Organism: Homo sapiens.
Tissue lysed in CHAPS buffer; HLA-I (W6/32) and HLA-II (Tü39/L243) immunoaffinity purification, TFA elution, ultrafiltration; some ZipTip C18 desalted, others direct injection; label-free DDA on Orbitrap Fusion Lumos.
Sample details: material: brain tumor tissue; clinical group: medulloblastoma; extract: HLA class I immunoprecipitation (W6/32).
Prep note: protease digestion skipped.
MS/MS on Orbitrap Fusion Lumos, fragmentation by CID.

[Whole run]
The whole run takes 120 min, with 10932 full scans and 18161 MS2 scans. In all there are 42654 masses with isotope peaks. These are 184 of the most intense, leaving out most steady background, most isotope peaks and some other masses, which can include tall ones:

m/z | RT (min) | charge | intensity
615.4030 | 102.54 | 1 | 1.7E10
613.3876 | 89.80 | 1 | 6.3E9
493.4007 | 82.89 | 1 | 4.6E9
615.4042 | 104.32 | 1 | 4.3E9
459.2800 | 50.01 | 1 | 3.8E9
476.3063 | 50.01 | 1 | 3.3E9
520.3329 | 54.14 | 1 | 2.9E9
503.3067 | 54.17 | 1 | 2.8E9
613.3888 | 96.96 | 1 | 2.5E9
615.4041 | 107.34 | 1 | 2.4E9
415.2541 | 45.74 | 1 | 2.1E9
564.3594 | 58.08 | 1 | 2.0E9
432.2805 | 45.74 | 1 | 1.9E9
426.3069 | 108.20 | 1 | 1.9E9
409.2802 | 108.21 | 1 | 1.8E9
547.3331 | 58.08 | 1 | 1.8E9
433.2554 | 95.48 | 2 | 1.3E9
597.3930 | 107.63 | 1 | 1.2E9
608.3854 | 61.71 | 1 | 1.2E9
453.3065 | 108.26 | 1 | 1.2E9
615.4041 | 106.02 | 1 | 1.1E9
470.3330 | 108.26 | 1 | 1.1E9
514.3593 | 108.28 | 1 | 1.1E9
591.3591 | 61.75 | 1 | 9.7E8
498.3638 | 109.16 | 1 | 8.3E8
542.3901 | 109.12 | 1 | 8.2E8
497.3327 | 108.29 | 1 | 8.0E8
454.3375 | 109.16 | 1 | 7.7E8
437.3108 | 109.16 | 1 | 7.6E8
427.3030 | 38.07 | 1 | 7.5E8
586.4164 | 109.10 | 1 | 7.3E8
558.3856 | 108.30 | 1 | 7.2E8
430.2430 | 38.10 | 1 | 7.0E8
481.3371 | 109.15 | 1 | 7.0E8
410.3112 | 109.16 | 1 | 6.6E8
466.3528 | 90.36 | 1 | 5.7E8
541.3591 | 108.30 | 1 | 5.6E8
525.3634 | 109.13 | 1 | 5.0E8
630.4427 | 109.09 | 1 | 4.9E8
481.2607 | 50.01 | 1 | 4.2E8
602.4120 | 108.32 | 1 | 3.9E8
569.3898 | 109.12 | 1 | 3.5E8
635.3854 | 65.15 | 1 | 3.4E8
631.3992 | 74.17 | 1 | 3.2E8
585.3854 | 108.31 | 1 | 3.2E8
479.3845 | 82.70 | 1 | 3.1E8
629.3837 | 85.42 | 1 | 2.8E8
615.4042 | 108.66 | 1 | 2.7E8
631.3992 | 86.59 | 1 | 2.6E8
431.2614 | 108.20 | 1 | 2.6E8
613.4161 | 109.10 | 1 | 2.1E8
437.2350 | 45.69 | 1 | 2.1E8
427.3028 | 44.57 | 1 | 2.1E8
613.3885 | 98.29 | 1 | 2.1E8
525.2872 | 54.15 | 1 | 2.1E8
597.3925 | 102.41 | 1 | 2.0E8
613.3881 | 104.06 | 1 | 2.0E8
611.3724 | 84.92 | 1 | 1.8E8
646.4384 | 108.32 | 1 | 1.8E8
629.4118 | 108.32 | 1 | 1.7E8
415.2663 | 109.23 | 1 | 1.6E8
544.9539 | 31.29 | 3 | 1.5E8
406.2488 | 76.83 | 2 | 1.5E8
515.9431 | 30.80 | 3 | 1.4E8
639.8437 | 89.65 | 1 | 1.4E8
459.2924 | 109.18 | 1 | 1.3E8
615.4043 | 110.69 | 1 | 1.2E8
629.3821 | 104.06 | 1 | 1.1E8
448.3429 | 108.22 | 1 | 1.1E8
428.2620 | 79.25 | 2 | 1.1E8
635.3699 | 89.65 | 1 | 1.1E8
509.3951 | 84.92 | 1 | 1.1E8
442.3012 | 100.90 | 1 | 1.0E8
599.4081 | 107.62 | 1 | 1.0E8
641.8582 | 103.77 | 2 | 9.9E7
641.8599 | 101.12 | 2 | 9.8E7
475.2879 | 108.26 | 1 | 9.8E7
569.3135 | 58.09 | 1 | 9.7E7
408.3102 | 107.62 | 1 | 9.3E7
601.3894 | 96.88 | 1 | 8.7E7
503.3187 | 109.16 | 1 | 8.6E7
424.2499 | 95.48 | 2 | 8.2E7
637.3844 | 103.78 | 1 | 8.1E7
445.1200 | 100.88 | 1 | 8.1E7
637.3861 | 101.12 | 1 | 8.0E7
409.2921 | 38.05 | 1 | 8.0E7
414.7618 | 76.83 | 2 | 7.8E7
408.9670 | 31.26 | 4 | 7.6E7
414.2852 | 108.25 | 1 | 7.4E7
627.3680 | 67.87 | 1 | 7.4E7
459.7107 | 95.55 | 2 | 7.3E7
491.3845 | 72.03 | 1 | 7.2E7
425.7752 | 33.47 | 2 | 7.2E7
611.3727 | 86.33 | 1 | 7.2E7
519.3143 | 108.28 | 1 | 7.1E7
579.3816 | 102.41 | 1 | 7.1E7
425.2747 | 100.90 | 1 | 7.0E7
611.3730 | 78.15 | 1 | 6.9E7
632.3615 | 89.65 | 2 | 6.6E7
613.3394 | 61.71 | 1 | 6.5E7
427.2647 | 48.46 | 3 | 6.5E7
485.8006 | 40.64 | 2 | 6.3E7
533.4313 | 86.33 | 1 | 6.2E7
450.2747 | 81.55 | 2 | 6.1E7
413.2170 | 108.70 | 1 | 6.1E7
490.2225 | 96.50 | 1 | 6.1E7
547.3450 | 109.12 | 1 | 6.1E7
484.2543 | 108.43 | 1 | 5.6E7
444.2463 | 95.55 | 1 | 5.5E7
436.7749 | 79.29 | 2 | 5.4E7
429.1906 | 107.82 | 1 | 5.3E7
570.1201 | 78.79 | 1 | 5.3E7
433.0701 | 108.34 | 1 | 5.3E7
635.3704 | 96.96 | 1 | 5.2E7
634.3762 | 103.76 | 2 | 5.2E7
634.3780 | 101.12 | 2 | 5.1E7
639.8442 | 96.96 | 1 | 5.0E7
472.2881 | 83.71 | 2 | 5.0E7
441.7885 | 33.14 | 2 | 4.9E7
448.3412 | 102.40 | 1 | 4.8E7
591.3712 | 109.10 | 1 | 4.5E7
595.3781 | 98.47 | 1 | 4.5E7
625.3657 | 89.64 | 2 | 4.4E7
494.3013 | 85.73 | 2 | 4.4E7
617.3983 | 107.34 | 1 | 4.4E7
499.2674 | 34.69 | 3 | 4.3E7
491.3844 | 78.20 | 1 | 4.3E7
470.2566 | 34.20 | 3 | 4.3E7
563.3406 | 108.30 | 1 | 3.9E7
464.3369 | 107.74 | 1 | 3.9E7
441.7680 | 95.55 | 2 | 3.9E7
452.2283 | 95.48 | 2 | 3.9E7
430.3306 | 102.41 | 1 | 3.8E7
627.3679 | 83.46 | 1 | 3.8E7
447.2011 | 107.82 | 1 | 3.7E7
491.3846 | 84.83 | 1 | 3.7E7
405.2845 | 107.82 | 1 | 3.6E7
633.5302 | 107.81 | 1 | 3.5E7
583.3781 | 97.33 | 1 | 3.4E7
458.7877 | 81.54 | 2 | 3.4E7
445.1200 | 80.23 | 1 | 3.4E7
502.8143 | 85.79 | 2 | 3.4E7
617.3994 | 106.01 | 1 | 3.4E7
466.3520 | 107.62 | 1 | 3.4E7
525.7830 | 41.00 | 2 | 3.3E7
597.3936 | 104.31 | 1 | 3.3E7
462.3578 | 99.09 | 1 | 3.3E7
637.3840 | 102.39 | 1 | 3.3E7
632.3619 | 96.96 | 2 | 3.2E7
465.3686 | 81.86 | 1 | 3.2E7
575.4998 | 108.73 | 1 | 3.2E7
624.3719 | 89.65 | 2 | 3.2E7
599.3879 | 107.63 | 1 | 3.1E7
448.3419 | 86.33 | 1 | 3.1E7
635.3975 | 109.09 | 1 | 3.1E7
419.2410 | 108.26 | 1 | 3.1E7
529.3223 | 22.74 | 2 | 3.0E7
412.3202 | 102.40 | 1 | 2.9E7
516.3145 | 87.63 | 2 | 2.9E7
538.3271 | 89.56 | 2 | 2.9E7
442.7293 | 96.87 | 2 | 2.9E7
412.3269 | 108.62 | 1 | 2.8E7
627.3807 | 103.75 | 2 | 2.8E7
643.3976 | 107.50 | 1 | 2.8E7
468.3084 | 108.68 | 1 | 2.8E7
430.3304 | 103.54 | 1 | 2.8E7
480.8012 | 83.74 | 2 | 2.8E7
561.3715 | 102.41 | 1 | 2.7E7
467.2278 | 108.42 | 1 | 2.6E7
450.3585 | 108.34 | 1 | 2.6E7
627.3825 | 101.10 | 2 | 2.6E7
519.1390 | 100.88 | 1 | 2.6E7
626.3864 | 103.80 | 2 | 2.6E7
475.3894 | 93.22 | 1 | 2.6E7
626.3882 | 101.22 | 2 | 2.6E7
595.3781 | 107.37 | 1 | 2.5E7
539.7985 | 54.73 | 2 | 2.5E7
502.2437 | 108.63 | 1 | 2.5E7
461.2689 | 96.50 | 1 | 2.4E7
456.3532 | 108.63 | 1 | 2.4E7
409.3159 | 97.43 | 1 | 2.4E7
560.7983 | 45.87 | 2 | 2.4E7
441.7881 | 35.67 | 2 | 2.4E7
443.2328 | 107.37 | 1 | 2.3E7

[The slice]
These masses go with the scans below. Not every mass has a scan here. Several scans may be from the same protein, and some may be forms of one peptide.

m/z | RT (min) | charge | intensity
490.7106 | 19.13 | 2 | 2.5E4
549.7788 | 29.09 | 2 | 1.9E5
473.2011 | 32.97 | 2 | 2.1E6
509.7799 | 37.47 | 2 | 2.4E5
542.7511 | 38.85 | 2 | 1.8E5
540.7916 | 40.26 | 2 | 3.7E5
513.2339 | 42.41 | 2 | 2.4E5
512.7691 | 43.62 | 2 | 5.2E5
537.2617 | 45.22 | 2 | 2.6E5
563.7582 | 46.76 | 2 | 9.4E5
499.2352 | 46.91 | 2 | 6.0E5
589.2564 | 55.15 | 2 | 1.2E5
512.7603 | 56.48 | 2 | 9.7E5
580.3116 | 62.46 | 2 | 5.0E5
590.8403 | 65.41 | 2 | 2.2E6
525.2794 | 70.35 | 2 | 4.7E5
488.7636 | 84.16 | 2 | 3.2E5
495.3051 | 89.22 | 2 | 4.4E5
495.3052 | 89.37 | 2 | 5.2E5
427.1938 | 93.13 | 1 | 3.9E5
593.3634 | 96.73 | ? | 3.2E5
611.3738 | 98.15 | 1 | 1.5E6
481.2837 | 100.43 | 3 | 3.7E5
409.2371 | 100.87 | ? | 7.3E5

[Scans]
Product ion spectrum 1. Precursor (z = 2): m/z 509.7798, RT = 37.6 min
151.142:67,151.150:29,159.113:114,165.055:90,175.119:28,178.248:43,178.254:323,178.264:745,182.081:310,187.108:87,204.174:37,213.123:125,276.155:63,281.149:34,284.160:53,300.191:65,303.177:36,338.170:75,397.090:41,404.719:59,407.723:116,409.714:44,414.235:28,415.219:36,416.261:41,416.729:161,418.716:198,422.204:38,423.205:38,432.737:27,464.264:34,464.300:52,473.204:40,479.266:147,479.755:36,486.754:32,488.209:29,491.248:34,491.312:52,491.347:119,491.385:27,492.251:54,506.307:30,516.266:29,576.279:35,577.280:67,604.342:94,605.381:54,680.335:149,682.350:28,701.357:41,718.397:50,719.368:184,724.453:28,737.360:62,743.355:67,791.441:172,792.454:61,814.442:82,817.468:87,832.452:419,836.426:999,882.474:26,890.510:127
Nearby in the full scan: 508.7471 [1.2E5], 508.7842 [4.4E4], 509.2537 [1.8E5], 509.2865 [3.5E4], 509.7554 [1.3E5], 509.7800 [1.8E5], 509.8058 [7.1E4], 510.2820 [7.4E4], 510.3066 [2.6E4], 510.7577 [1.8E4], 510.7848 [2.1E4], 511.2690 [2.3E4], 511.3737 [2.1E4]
Peak assignments:
  175.119 y1
  303.177 y2
  416.261 y3
  604.342 y5
  719.368 y6
  832.452 y7
  416.729 y7++
  187.108 b2
  300.191 b3
  415.219 b4
  516.266 b5
  701.357 y6-H2O
  814.442 y7-H2O
  407.723 y7-H2O++
  159.113 a2
ID: SVLDTSLQR
Chance of being right: 99%
From: SH3 and multiple ankyrin repeat domains protein 3 (SHANK3, Q9BYB0)
Looks chimeric with: DSIHQVGVY (2+), giving y1 182.081, y2 281.149, y3 338.170, b6 680.335, b7 737.360, b8 836.426

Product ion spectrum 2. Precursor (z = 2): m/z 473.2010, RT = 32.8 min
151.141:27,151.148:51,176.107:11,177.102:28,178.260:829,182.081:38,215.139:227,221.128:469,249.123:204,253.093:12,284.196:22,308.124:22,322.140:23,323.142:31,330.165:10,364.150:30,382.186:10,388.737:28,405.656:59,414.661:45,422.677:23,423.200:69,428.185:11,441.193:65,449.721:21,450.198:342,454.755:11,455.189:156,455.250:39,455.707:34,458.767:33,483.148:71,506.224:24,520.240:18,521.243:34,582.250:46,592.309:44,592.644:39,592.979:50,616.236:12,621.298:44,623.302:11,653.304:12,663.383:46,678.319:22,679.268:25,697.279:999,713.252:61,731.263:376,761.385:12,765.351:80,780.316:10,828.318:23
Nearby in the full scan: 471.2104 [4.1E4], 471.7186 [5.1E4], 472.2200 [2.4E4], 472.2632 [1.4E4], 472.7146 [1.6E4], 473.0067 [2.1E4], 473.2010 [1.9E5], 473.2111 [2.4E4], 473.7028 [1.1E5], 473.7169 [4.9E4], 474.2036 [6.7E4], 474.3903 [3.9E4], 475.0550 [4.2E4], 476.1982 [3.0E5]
Peak assignments:
  215.139 y2
  330.165 y3
  582.250 y5
  697.279 y6
  422.677 y7++
  249.123 b2
  364.150 b3
  616.236 b5
  731.263 b6
  828.318 b7
  414.661 b7++
  679.268 y6-H2O
  713.252 b6-H2O
  405.656 b7-H2O++
  221.128 a2
  253.093 internal DH
  483.148 internal DDHD
ID: TFDDHDPV
Chance of being right: 99%
From: Heterogeneous nuclear ribonucleoproteins A2/B1 (HNRNPA2B1, P22626)

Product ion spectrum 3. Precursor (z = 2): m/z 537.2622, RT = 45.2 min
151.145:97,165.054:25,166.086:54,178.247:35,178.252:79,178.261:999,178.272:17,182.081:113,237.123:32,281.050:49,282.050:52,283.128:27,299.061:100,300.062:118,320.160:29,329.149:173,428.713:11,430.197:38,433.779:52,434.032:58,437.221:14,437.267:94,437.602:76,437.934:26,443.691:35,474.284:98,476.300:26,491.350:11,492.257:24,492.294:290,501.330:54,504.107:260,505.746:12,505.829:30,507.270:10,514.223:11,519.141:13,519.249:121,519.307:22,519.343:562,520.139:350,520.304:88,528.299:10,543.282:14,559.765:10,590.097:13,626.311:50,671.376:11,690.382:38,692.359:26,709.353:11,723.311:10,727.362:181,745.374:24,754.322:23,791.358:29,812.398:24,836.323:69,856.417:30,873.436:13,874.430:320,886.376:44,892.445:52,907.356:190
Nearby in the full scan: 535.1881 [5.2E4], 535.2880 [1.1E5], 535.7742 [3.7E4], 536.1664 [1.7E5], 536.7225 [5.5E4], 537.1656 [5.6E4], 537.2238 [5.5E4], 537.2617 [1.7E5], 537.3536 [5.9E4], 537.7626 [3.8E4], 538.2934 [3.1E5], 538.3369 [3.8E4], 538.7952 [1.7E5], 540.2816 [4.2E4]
Peak assignments:
  182.081 y1
  329.149 y2
  430.197 y3
  543.282 y4
  671.376 y5
  873.436 y7
  437.221 y7++
  745.374 b7
  892.445 b8
  856.417 y7-NH3
  626.311 b6-H2O
  727.362 b7-H2O
  874.430 b8-H2O
ID: EASDKLTFY
Chance of being right: 99%
From: Procollagen galactosyltransferase 2 (COLGALT2, Q8IYK4)

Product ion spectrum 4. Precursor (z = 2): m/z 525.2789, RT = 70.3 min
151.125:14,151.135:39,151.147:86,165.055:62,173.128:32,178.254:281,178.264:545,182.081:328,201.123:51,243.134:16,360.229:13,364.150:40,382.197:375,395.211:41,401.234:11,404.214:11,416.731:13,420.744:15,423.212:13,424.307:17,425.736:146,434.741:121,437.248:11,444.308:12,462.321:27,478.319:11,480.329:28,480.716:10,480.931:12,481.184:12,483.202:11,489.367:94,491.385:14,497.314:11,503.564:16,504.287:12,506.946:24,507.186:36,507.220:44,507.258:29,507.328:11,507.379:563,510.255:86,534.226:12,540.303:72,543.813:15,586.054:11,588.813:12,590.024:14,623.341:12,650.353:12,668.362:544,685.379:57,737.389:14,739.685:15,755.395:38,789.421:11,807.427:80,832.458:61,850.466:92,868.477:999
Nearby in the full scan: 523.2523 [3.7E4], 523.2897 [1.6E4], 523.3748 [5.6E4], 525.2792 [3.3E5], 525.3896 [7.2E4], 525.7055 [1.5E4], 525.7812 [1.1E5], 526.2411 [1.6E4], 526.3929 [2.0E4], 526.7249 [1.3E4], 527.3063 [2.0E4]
Peak assignments:
  182.081 y1
  382.197 y3
  510.255 y4
  623.341 y5
  807.427 y7
  243.134 b2
  540.303 b5
  668.362 b6
  755.395 b7
  868.477 b8
  789.421 y7-H2O
  650.353 b6-H2O
  737.389 b7-H2O
  850.466 b8-H2O
  173.128 internal SL-CO
  201.123 internal SL
ID: EIPSLQSIY
Chance of being right: 99%
From: E3 ubiquitin-protein ligase UBR4 (UBR4, Q5T4S7)

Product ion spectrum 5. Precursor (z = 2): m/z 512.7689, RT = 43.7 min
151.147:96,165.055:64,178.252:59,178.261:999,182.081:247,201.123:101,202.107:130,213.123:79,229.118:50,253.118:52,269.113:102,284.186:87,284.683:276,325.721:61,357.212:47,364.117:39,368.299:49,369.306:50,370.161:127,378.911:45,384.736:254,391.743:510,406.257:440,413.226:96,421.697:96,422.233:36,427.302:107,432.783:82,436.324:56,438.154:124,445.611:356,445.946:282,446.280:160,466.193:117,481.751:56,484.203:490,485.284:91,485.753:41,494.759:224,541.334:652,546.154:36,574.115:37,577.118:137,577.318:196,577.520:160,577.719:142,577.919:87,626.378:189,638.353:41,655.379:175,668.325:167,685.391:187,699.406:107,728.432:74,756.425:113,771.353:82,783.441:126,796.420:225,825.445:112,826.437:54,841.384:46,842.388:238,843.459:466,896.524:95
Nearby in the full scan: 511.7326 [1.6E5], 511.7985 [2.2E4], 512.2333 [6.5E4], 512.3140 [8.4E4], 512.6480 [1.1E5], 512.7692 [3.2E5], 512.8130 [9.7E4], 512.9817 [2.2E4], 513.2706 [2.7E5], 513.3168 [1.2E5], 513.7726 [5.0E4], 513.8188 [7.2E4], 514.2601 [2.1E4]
Peak assignments:
  182.081 y1
  269.113 y2
  370.161 y3
  484.203 y4
  668.325 y6
  796.420 y7
  229.118 b2
  357.212 b3
  541.334 b5
  655.379 b6
  756.425 b7
  843.459 b8
  422.233 b8++
  466.193 y4-H2O
  638.353 b6-NH3
  825.445 b8-H2O
  826.437 b8-NH3
  413.226 b8-H2O++
  201.123 a2
  728.432 a7
ID: DLKALNTSY
Chance of being right: 99%
From: Early growth response protein 1 (EGR1, P18146)

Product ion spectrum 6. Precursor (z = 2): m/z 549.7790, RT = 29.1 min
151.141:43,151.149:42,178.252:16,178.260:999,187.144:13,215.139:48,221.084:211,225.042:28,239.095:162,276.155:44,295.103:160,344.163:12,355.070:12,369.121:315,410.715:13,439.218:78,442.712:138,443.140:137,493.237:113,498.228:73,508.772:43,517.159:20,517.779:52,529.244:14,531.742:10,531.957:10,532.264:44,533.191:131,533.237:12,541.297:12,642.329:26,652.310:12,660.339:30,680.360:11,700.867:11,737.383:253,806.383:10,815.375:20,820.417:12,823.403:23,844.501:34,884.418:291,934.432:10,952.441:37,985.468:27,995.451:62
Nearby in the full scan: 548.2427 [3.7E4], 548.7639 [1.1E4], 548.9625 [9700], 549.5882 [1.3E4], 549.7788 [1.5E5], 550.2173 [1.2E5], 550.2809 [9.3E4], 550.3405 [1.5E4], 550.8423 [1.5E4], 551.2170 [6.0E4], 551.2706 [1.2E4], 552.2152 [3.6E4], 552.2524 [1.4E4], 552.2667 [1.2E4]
Peak assignments:
  276.155 y2
  439.218 y3
  680.360 y5
  737.383 y6
  884.418 y7
  442.712 y7++
  985.468 y8
  493.237 y8++
  215.139 b2
  660.339 b6
  823.403 b7
  952.441 b8
  820.417 y7-CH4SO
  410.715 y7-CH4SO++
  344.163 b3-H2O
  529.244 b5-H2O
  642.329 b6-H2O
  934.432 b8-H2O
  187.144 a2
  517.779 p-CH4SO++
ID: LTM(ox)GQLYEK
Chance of being right: 99%
From: Gamma-aminobutyric acid receptor-associated protein-like 2 (GABARAPL2, P60520)

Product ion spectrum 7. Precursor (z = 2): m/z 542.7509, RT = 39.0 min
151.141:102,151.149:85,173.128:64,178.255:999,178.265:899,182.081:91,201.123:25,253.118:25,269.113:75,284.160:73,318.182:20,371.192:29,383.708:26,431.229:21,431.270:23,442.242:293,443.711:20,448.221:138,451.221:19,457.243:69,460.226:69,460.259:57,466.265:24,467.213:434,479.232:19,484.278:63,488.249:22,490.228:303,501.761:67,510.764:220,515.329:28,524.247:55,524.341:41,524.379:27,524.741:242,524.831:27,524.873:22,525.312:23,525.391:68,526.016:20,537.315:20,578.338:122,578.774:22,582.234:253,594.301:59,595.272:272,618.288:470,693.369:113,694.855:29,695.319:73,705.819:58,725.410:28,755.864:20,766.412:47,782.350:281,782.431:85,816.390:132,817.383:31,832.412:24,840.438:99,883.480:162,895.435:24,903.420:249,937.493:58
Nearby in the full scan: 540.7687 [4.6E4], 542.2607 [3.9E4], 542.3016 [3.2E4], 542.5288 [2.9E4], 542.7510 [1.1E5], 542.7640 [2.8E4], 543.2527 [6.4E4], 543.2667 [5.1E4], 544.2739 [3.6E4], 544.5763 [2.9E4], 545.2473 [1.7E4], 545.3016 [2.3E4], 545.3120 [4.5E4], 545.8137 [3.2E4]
Peak assignments:
  182.081 y1
  269.113 y2
  467.213 y4
  595.272 y5
  490.228 b5
  618.288 b6
  816.390 b8
  903.420 b9
ID: SPYAAQPTSY
Chance of being right: 90%
From: Beta-galactosidase (GLB1, P16278)
Looks chimeric with: M(ox)PFVRGQSF (2+), giving y2 253.118, y5 594.301, y6 693.369, b7 832.412, y7 840.438, y8 937.493

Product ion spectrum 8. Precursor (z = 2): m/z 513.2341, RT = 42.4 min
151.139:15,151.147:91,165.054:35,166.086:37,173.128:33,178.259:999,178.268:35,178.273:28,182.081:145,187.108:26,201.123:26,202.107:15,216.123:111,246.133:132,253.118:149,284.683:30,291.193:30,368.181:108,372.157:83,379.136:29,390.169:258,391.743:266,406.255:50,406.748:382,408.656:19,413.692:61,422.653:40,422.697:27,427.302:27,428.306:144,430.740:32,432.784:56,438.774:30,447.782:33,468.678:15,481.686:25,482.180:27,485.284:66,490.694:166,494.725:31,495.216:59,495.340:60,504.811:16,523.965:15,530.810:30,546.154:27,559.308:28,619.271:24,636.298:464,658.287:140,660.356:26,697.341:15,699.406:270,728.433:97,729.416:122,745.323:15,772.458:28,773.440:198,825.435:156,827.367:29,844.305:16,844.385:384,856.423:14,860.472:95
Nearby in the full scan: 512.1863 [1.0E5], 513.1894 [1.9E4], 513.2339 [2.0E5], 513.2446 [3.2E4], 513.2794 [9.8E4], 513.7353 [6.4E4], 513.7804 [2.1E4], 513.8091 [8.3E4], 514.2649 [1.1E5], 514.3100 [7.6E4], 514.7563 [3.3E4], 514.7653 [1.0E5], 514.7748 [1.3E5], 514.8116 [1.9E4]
Peak assignments:
  182.081 y1
  368.181 y3
  636.298 y6
  390.169 b3
  658.287 b6
  745.323 b7
  844.385 b8
  619.271 y6-NH3
  372.157 b3-H2O
  827.367 b8-NH3
ID: ELM(ox)PGNSVY
Chance of being right: 98%
From: Histone-lysine N-methyltransferase SETD7 (SETD7, Q8WTS6)
Looks chimeric with: TVKTETISF (2+), giving y1 166.086, b2 201.123, y2 253.118, b5 559.308, b6 660.356, y6 697.341, b7 773.440, y7 825.435, b8 860.472

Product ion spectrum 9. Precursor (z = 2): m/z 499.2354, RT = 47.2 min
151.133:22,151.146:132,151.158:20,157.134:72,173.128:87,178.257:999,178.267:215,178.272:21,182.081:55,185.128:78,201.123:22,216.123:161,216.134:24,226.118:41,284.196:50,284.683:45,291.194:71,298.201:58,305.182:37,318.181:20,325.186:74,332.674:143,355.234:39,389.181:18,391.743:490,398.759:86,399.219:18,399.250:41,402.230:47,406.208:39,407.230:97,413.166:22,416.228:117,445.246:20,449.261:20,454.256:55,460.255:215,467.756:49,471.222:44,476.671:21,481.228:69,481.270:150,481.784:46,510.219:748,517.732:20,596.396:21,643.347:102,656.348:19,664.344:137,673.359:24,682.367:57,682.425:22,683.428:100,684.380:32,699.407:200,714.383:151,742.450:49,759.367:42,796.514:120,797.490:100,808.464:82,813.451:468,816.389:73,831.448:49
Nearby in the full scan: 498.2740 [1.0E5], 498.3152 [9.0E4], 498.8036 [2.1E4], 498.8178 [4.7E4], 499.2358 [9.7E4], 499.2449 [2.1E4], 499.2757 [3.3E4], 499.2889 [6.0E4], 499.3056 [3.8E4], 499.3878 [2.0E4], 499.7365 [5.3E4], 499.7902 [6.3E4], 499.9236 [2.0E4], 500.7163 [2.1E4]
Peak assignments:
  182.081 y1
  413.166 y4
  510.219 y5
  389.181 b3
  759.367 b7
  816.389 b8
  471.222 b4-NH3
ID: YPQVPSSGY
Chance of being right: 90%
From: Annexin A7 (ANXA7, P20073)
Looks chimeric with: AIVAYGLYK (2+), giving b2 185.128, b3 284.196, b4 355.234, y5 643.347, y6 714.383, y7 813.451

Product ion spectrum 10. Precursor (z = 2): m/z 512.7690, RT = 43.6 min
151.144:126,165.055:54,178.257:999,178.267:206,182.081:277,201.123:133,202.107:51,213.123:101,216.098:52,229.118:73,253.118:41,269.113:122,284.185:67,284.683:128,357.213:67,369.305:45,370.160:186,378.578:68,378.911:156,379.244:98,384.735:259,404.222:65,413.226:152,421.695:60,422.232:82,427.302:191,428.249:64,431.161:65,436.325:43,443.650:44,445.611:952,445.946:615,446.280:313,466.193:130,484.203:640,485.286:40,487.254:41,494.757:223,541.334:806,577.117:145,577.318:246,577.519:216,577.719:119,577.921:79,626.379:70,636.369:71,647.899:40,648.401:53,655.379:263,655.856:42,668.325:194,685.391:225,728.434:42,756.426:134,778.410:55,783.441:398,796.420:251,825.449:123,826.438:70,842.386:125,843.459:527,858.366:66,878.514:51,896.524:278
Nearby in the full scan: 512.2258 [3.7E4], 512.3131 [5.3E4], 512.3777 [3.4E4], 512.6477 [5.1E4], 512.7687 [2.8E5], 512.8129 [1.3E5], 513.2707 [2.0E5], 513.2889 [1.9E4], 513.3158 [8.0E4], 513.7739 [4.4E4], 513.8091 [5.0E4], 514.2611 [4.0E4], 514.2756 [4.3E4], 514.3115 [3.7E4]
Same precursor as scan 5 and at about the same time. Shared peaks include that scan's b8, b8++, y1, y2, y3, y4, y6 and y7.
Peak assignments:
  182.081 y1
  269.113 y2
  370.160 y3
  484.203 y4
  668.325 y6
  796.420 y7
  229.118 b2
  357.213 b3
  428.249 b4
  541.334 b5
  655.379 b6
  756.426 b7
  843.459 b8
  422.232 b8++
  466.193 y4-H2O
  778.410 y7-H2O
  825.449 b8-H2O
  826.438 b8-NH3
  413.226 b8-H2O++
  201.123 a2
  728.434 a7
ID: DLKALNTSY
Chance of being right: 99%
From: Early growth response protein 1 (EGR1, P18146)

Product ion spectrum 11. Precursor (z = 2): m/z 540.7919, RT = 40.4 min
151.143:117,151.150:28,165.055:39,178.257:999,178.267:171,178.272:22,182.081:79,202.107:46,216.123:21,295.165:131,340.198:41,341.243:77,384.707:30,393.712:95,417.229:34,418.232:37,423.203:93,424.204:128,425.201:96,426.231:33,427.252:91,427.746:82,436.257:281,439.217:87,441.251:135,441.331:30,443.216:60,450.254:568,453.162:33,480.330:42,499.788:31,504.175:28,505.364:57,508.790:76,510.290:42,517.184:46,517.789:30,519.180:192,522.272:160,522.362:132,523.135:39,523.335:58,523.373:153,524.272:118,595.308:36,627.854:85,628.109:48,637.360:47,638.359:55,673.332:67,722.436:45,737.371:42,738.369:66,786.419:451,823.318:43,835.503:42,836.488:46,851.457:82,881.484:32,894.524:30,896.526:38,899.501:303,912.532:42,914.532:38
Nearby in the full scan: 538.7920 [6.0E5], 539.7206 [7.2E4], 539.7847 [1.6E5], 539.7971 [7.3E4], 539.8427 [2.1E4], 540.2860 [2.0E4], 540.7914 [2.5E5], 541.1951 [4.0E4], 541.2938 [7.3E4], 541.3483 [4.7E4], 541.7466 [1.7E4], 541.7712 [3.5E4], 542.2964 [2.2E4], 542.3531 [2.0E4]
Peak assignments:
  182.081 y1
  295.165 y2
  836.488 y7
  673.332 b6
  786.419 b7
  393.712 b7++
  899.501 b8
  450.254 b8++
  384.707 b7-H2O++
  835.503 b8-CH4SO
  881.484 b8-H2O
  441.251 b8-H2O++
  508.790 p-CH4SO++
  340.198 internal PNK
ID: M(ox)PNKSVLLY
Chance of being right: 99%
From: Atypical chemokine receptor 3 (ACKR3, P25106)

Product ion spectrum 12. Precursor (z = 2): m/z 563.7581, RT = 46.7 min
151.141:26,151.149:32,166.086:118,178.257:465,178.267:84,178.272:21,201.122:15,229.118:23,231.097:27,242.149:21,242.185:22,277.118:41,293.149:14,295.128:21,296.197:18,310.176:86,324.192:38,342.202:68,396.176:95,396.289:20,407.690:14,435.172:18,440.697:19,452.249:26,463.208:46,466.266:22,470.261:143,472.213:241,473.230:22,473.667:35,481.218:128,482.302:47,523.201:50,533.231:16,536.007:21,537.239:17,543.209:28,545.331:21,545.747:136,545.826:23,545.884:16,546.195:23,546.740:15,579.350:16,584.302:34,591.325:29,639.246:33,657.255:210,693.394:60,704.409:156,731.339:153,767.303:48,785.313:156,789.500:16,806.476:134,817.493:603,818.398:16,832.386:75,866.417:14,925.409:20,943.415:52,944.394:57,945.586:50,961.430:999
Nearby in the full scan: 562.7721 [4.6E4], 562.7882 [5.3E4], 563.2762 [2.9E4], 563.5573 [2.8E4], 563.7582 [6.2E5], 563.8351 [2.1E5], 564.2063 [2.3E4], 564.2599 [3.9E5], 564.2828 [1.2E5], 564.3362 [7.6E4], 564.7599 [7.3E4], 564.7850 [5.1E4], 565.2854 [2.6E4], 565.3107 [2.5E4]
Peak assignments:
  166.086 y1
  295.128 y2
  396.176 y3
  543.209 y4
  657.255 y5
  785.313 y6
  229.118 b2
  342.202 b3
  470.261 b4
  584.302 b5
  731.339 b6
  832.386 b7
  961.430 b8
  277.118 y2-H2O
  639.246 y5-H2O
  767.303 y6-H2O
  324.192 b3-H2O
  452.249 b4-H2O
  943.415 b8-H2O
  944.394 b8-NH3
  201.122 a2
  231.097 internal TE
  242.149 internal IQ
ID: EVIQNM(ox)TEF
Chance of being right: 99%
From: Insulin-degrading enzyme (IDE, P14735)

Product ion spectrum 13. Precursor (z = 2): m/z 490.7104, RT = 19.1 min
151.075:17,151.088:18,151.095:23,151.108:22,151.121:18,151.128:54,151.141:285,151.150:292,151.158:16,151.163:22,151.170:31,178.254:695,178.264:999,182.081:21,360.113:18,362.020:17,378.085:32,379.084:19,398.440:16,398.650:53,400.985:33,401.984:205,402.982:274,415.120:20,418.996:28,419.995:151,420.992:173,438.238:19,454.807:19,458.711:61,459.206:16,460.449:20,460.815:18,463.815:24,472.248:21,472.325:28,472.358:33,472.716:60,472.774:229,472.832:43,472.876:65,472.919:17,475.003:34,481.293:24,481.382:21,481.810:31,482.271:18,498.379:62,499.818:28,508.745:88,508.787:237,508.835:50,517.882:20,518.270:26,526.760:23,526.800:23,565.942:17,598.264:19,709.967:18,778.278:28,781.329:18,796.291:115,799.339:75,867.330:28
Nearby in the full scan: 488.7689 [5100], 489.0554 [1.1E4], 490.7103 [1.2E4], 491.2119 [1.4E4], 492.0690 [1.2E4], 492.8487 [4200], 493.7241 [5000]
Peak assignments:
  182.081 y1
  796.291 y7
  398.650 y7++
  867.330 y8
  598.264 b5
  799.339 b8
  778.278 y7-H2O
  781.329 b8-H2O
  458.711 p-CH4SO++
ID: LAM(ox)EHGGSY
Chance of being right: 90%
From: Plasmalemma vesicle-associated protein (PLVAP, Q9BX97)

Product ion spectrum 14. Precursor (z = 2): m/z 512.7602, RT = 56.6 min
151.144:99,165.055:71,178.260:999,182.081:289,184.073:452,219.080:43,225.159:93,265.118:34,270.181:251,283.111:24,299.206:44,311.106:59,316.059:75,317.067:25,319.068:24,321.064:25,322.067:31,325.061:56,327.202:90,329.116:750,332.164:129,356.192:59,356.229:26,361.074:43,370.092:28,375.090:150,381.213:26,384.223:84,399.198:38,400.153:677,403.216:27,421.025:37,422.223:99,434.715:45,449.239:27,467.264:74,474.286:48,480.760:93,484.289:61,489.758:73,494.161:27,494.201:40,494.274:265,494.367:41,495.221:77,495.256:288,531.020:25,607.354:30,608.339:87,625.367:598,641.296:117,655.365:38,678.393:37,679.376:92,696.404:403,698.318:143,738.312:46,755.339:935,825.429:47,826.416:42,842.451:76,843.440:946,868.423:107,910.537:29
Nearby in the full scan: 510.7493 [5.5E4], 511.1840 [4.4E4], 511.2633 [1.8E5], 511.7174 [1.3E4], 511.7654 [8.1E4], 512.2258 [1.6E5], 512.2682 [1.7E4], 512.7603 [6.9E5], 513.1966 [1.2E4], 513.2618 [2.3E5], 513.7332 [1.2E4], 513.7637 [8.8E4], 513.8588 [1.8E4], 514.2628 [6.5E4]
Peak assignments:
  182.081 y1
  329.116 y2
  400.153 y3
  641.296 y5
  698.318 y6
  755.339 y7
  868.423 y8
  270.181 b3
  327.202 b4
  384.223 b5
  625.367 b7
  696.404 b8
  843.440 b9
  265.118 y2-CH4SO
  311.106 y2-H2O
  449.239 y4-CH4SO
  738.312 y7-NH3
  494.274 b6-H2O
  495.256 b6-NH3
  607.354 b7-H2O
  608.339 b7-NH3
  678.393 b8-H2O
  679.376 b8-NH3
  825.429 b9-H2O
  826.416 b9-NH3
  299.206 a4
  356.229 a5
  480.760 p-CH4SO++
  219.080 internal AM(ox)
  332.164 internal LAM(ox)
  356.192 internal IGGQ
ID: GVIGGQLAM(ox)Y
Chance of being right: 99%
From: Excitatory amino acid transporter 1 (SLC1A3, P43003)

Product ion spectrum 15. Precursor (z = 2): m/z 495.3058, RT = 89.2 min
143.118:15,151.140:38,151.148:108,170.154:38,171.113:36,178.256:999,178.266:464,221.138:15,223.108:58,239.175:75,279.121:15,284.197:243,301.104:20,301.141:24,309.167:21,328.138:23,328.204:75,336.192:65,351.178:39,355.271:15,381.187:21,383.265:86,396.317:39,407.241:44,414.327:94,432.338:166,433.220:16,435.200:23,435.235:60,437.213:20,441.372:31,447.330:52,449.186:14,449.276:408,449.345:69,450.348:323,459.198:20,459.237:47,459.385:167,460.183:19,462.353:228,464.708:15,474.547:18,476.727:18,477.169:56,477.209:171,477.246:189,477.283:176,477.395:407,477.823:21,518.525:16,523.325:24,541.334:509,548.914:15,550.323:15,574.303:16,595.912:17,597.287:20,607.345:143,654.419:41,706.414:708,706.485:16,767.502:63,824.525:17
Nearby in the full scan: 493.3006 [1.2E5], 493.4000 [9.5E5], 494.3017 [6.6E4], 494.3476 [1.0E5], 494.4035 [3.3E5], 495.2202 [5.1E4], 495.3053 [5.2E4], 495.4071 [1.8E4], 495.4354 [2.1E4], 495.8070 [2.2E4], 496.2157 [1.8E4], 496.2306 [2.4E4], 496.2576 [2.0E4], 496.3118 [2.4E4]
Peak assignments:
  223.108 y2
  336.192 y3
  449.276 y4
  550.323 y5
  607.345 y6
  706.414 y7
  171.113 b2
  284.197 b3
  383.265 b4
  541.334 b6
  654.419 b7
  767.502 b8
  824.525 b9
  523.325 b6-H2O
  143.118 a2
  355.271 a4
ID: AVIVGTILGF
Chance of being right: 99%
From: Excitatory amino acid transporter 1 (SLC1A3, P43003)

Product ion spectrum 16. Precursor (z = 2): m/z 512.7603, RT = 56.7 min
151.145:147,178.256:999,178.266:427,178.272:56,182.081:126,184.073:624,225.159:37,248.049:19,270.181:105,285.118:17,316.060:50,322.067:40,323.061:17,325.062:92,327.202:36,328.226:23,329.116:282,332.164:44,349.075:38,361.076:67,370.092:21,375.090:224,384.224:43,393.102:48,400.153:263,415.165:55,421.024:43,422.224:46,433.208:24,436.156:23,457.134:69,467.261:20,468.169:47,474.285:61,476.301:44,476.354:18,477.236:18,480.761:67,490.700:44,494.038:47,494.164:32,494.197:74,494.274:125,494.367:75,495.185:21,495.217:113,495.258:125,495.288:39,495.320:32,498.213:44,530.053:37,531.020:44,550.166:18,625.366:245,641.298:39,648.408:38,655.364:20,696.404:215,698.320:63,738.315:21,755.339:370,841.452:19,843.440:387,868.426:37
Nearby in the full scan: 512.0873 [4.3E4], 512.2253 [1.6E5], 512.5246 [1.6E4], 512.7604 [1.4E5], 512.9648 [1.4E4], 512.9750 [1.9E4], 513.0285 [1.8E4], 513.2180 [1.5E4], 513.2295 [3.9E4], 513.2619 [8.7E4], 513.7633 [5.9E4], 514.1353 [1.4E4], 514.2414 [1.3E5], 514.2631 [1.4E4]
Same precursor as scan 14 and at about the same time. Shared peaks include scan 14's b9, y1, y2, y3, y5, y6, y7 and y8.
Peak assignments:
  182.081 y1
  329.116 y2
  400.153 y3
  641.298 y5
  698.320 y6
  755.339 y7
  868.426 y8
  270.181 b3
  327.202 b4
  384.224 b5
  625.366 b7
  696.404 b8
  843.440 b9
  738.315 y7-NH3
  494.274 b6-H2O
  495.258 b6-NH3
  480.761 p-CH4SO++
  332.164 internal LAM(ox)
ID: GVIGGQLAM(ox)Y
Chance of being right: 99%
From: Excitatory amino acid transporter 1 (SLC1A3, P43003)

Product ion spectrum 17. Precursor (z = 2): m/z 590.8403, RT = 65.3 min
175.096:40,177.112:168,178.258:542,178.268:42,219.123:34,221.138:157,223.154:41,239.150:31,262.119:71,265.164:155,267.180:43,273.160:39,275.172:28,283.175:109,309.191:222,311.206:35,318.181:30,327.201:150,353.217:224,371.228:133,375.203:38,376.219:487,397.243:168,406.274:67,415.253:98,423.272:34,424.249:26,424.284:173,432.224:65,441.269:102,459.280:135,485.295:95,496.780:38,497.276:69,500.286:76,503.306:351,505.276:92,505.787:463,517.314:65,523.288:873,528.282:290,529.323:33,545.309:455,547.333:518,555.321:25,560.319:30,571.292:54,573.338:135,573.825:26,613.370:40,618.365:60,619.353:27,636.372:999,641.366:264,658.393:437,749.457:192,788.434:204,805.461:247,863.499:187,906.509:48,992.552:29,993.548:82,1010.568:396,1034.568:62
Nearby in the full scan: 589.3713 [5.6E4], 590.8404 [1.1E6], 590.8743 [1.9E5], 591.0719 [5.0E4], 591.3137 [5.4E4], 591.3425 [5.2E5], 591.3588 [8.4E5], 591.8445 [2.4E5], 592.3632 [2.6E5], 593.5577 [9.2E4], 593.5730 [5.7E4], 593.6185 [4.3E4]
Peak assignments:
  275.172 y2
  376.219 y3
  523.288 y4
  636.372 y5
  749.457 y6
  863.499 y7
  1010.568 y8
  505.787 y8++
  555.321 y9++
  318.181 b3
  432.224 b4
  545.309 b5
  658.393 b6
  805.461 b7
  906.509 b8
  1034.568 b9
  505.276 y4-H2O
  618.365 y5-H2O
  992.552 y8-H2O
  993.548 y8-NH3
  496.780 y8-H2O++
  497.276 y8-NH3++
  528.282 b5-NH3
  641.366 b6-NH3
  788.434 b7-NH3
  517.314 a5
  262.119 internal FN
  375.203 internal FNI
ID: AVFNIIFTQK
Chance of being right: 99%
From: Kinesin-like protein KIF1A (KIF1A, Q12756)

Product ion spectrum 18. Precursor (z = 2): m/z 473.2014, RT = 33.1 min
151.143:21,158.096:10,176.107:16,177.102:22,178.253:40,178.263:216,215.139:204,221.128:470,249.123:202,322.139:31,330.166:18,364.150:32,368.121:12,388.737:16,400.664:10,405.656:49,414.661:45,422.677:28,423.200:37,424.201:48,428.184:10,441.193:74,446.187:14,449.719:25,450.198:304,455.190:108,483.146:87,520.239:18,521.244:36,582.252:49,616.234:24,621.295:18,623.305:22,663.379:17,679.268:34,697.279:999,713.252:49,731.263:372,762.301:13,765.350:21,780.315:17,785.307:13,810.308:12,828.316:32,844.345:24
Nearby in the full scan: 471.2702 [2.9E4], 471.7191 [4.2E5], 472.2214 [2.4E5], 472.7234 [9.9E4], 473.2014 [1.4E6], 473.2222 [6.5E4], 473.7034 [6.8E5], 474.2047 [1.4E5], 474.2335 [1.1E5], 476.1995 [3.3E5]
The same precursor as scan 2 and at about the same time. Recurring here: that scan's b6, b7, b7++, y2, y3, y5, y6 and y7++.
Peak assignments:
  215.139 y2
  330.166 y3
  582.252 y5
  697.279 y6
  844.345 y7
  422.677 y7++
  249.123 b2
  364.150 b3
  616.234 b5
  731.263 b6
  828.316 b7
  414.661 b7++
  679.268 y6-H2O
  713.252 b6-H2O
  810.308 b7-H2O
  405.656 b7-H2O++
  221.128 a2
  368.121 internal DDH
  483.146 internal DDHD
ID: TFDDHDPV
Chance of being right: 99%
From: Heterogeneous nuclear ribonucleoproteins A2/B1 (HNRNPA2B1, P22626)

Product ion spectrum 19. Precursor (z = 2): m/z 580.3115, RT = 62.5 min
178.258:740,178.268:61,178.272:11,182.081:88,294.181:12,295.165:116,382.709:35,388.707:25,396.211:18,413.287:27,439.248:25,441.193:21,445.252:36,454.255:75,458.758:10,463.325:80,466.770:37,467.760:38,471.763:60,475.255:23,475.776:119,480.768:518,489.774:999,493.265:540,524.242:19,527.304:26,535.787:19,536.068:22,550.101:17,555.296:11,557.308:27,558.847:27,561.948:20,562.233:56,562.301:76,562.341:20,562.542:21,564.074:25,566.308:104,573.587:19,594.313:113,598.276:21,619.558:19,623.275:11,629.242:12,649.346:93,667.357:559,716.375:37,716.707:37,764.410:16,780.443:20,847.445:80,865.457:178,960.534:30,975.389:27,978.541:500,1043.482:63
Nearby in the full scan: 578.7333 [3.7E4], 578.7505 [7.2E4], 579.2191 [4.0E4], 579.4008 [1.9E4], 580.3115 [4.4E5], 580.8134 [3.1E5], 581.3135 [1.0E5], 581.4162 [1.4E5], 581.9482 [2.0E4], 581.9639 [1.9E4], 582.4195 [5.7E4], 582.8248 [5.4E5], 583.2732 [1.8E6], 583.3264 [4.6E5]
Peak assignments:
  182.081 y1
  295.165 y2
  396.211 y3
  493.265 y4
  594.313 y5
  566.308 b5
  667.357 b6
  764.410 b7
  382.709 b7++
  865.457 b8
  978.541 b9
  489.774 b9++
  475.255 y4-H2O
  535.787 y9-H2O++
  649.346 b6-H2O
  847.445 b8-H2O
  960.534 b9-H2O
  480.768 b9-H2O++
ID: APFHLTPTLY
Chance of being right: 99%
From: Protocadherin-12 (PCDH12, Q9NPG4)

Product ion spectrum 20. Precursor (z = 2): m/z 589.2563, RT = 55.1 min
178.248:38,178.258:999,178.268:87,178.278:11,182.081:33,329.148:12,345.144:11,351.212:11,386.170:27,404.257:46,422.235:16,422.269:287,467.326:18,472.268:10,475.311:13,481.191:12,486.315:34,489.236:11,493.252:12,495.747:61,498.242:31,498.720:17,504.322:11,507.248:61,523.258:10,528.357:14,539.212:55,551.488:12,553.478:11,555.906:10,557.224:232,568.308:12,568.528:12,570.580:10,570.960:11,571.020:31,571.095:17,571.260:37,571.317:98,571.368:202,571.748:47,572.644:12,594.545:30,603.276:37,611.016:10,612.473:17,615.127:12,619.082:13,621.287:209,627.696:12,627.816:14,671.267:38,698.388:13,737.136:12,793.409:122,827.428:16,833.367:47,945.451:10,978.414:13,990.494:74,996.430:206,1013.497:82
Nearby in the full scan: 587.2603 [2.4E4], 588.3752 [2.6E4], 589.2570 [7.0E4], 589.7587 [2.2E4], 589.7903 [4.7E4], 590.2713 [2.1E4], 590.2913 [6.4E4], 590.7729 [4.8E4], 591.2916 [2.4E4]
Peak assignments:
  182.081 y1
  345.144 y2
  557.224 y4
  671.267 y5
  507.248 b4
  621.287 b5
  833.367 b7
  996.430 b8
  539.212 y4-H2O
  489.236 b4-H2O
  603.276 b5-H2O
  978.414 b8-H2O
ID: ETIYNPDYY
Chance of being right: 99%
From: Histidine protein methyltransferase 1 homolog (METTL18, O95568)
Looks chimeric with: STYEKALGYF (2+), giving y2 329.148, y3 386.170, b4 481.191, y6 698.388, b7 793.409, y7 827.428, y8 990.494, b9 1013.497

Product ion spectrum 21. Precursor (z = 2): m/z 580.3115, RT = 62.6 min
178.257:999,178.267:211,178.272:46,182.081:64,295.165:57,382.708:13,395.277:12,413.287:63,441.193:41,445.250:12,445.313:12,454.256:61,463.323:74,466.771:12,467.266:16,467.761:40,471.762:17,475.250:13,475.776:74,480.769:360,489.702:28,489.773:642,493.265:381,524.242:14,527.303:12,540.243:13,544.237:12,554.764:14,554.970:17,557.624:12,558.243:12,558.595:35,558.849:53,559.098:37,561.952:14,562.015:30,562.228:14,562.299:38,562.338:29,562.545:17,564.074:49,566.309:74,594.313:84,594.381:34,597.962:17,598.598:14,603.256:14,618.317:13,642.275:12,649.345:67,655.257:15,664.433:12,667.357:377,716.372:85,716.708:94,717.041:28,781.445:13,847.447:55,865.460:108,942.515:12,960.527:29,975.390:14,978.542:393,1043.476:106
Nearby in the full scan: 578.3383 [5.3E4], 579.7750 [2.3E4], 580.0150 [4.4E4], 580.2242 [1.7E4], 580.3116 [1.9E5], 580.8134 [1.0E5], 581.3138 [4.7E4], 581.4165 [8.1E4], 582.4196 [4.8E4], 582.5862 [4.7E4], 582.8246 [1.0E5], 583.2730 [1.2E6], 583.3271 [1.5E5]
The same precursor as scan 19 and at about the same time. The peaks in common include that scan's b7++, b8, b9, b9++, y1, y2, y4 and y5.
Peak assignments:
  182.081 y1
  295.165 y2
  493.265 y4
  594.313 y5
  566.309 b5
  667.357 b6
  382.708 b7++
  865.460 b8
  978.542 b9
  489.773 b9++
  475.250 y4-H2O
  649.345 b6-H2O
  847.447 b8-H2O
  960.527 b9-H2O
  480.769 b9-H2O++
ID: APFHLTPTLY
Chance of being right: 99%
From: Protocadherin-12 (PCDH12, Q9NPG4)

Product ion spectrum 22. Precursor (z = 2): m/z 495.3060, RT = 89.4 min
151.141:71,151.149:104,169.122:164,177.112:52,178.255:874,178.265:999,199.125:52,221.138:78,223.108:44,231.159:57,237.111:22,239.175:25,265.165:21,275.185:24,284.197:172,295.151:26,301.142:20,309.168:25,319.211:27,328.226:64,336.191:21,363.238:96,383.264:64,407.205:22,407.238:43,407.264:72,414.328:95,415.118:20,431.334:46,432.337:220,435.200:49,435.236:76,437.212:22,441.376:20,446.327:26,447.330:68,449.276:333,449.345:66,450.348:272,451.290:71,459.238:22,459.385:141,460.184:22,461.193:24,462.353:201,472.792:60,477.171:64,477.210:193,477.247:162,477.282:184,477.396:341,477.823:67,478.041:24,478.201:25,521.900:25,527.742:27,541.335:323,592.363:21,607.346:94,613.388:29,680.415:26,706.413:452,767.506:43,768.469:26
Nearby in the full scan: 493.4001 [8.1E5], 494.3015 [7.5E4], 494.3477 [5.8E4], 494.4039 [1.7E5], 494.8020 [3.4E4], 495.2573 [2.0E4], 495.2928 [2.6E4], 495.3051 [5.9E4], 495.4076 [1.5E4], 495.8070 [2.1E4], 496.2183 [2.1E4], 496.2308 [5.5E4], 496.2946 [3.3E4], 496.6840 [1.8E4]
The same precursor as scan 15 and at about the same time. Shared peaks include that scan's b4, b6, b8, y2, y3, y4, y6 and y7.
Peak assignments:
  223.108 y2
  336.191 y3
  449.276 y4
  607.346 y6
  706.413 y7
  284.197 b3
  383.264 b4
  541.335 b6
  767.506 b8
ID: AVIVGTILGF
Chance of being right: 99%
From: Excitatory amino acid transporter 1 (SLC1A3, P43003)

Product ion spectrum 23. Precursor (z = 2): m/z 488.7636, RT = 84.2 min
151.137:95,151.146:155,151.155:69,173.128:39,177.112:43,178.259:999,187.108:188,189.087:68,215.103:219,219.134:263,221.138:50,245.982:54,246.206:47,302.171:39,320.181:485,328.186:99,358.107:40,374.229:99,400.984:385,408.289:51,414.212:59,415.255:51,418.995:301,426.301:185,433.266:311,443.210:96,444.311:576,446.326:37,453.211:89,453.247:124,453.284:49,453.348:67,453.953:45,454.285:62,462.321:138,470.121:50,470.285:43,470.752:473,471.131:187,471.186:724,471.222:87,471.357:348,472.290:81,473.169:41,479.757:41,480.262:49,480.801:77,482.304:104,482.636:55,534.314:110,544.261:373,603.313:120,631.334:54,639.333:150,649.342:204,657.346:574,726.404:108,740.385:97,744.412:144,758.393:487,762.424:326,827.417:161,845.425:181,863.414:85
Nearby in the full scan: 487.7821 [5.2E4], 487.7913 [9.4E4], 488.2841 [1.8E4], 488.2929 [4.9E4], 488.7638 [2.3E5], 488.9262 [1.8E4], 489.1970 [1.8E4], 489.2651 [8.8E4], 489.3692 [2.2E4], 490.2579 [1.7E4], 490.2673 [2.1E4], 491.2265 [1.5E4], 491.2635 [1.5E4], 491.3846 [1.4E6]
Peak assignments:
  219.134 y2
  320.181 y3
  433.266 y4
  534.314 y5
  649.342 y6
  762.424 y7
  215.103 b2
  328.186 b3
  443.210 b4
  544.261 b5
  657.346 b6
  758.393 b7
  845.425 b8
  302.171 y3-H2O
  415.255 y4-H2O
  631.334 y6-H2O
  744.412 y7-H2O
  639.333 b6-H2O
  740.385 b7-H2O
  827.417 b8-H2O
  187.108 a2
  479.757 p-H2O++
  189.087 internal TS
  480.262 p-H2O++ M+1
ID: DVIDTLTSL
Chance of being right: 99%
From: Retrotransposon Gag-like protein 6 (RTL6, Q6ICC9)

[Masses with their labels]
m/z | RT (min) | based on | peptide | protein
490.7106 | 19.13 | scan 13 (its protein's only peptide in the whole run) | LAM(ox)EHGGSY | PLVAP (rests on one peptide)
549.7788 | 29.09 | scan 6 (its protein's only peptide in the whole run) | LTM(ox)GQLYEK | GABARAPL2 (rests on one peptide)
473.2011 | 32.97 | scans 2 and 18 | TFDDHDPV | HNRNPA2B1
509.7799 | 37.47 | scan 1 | SVLDTSLQR | SHANK3
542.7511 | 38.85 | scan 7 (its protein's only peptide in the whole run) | SPYAAQPTSY | GLB1 (rests on one peptide)
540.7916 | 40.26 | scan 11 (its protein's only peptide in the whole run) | M(ox)PNKSVLLY | ACKR3 (rests on one peptide)
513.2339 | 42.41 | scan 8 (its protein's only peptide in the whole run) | ELM(ox)PGNSVY | SETD7 (rests on one peptide)
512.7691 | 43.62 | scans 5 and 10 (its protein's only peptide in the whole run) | DLKALNTSY | EGR1 (rests on one peptide)
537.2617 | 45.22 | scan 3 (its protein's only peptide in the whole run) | EASDKLTFY | COLGALT2 (rests on one peptide)
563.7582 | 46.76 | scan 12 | EVIQNM(ox)TEF | IDE
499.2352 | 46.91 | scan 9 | YPQVPSSGY | ANXA7
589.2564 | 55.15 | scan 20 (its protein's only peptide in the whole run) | ETIYNPDYY | METTL18 (rests on one peptide)
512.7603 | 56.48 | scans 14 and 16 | GVIGGQLAM(ox)Y | SLC1A3
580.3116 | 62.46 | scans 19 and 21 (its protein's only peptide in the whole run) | APFHLTPTLY | PCDH12 (rests on one peptide)
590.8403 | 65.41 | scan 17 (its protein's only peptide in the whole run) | AVFNIIFTQK | KIF1A (rests on one peptide)
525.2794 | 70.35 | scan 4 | EIPSLQSIY | UBR4
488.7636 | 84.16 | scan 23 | DVIDTLTSL | RTL6
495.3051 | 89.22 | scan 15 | AVIVGTILGF | SLC1A3
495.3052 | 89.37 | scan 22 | AVIVGTILGF | SLC1A3
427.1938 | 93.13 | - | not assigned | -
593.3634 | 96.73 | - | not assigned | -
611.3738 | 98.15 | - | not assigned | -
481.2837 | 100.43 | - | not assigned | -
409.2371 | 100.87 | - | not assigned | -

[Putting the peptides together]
- Scans 14, 15, 16 and 22: 2 peptides of Excitatory amino acid transporter 1 (SLC1A3, P43003). These scans cover residues 57-66 and 308-317 of its 542 residues.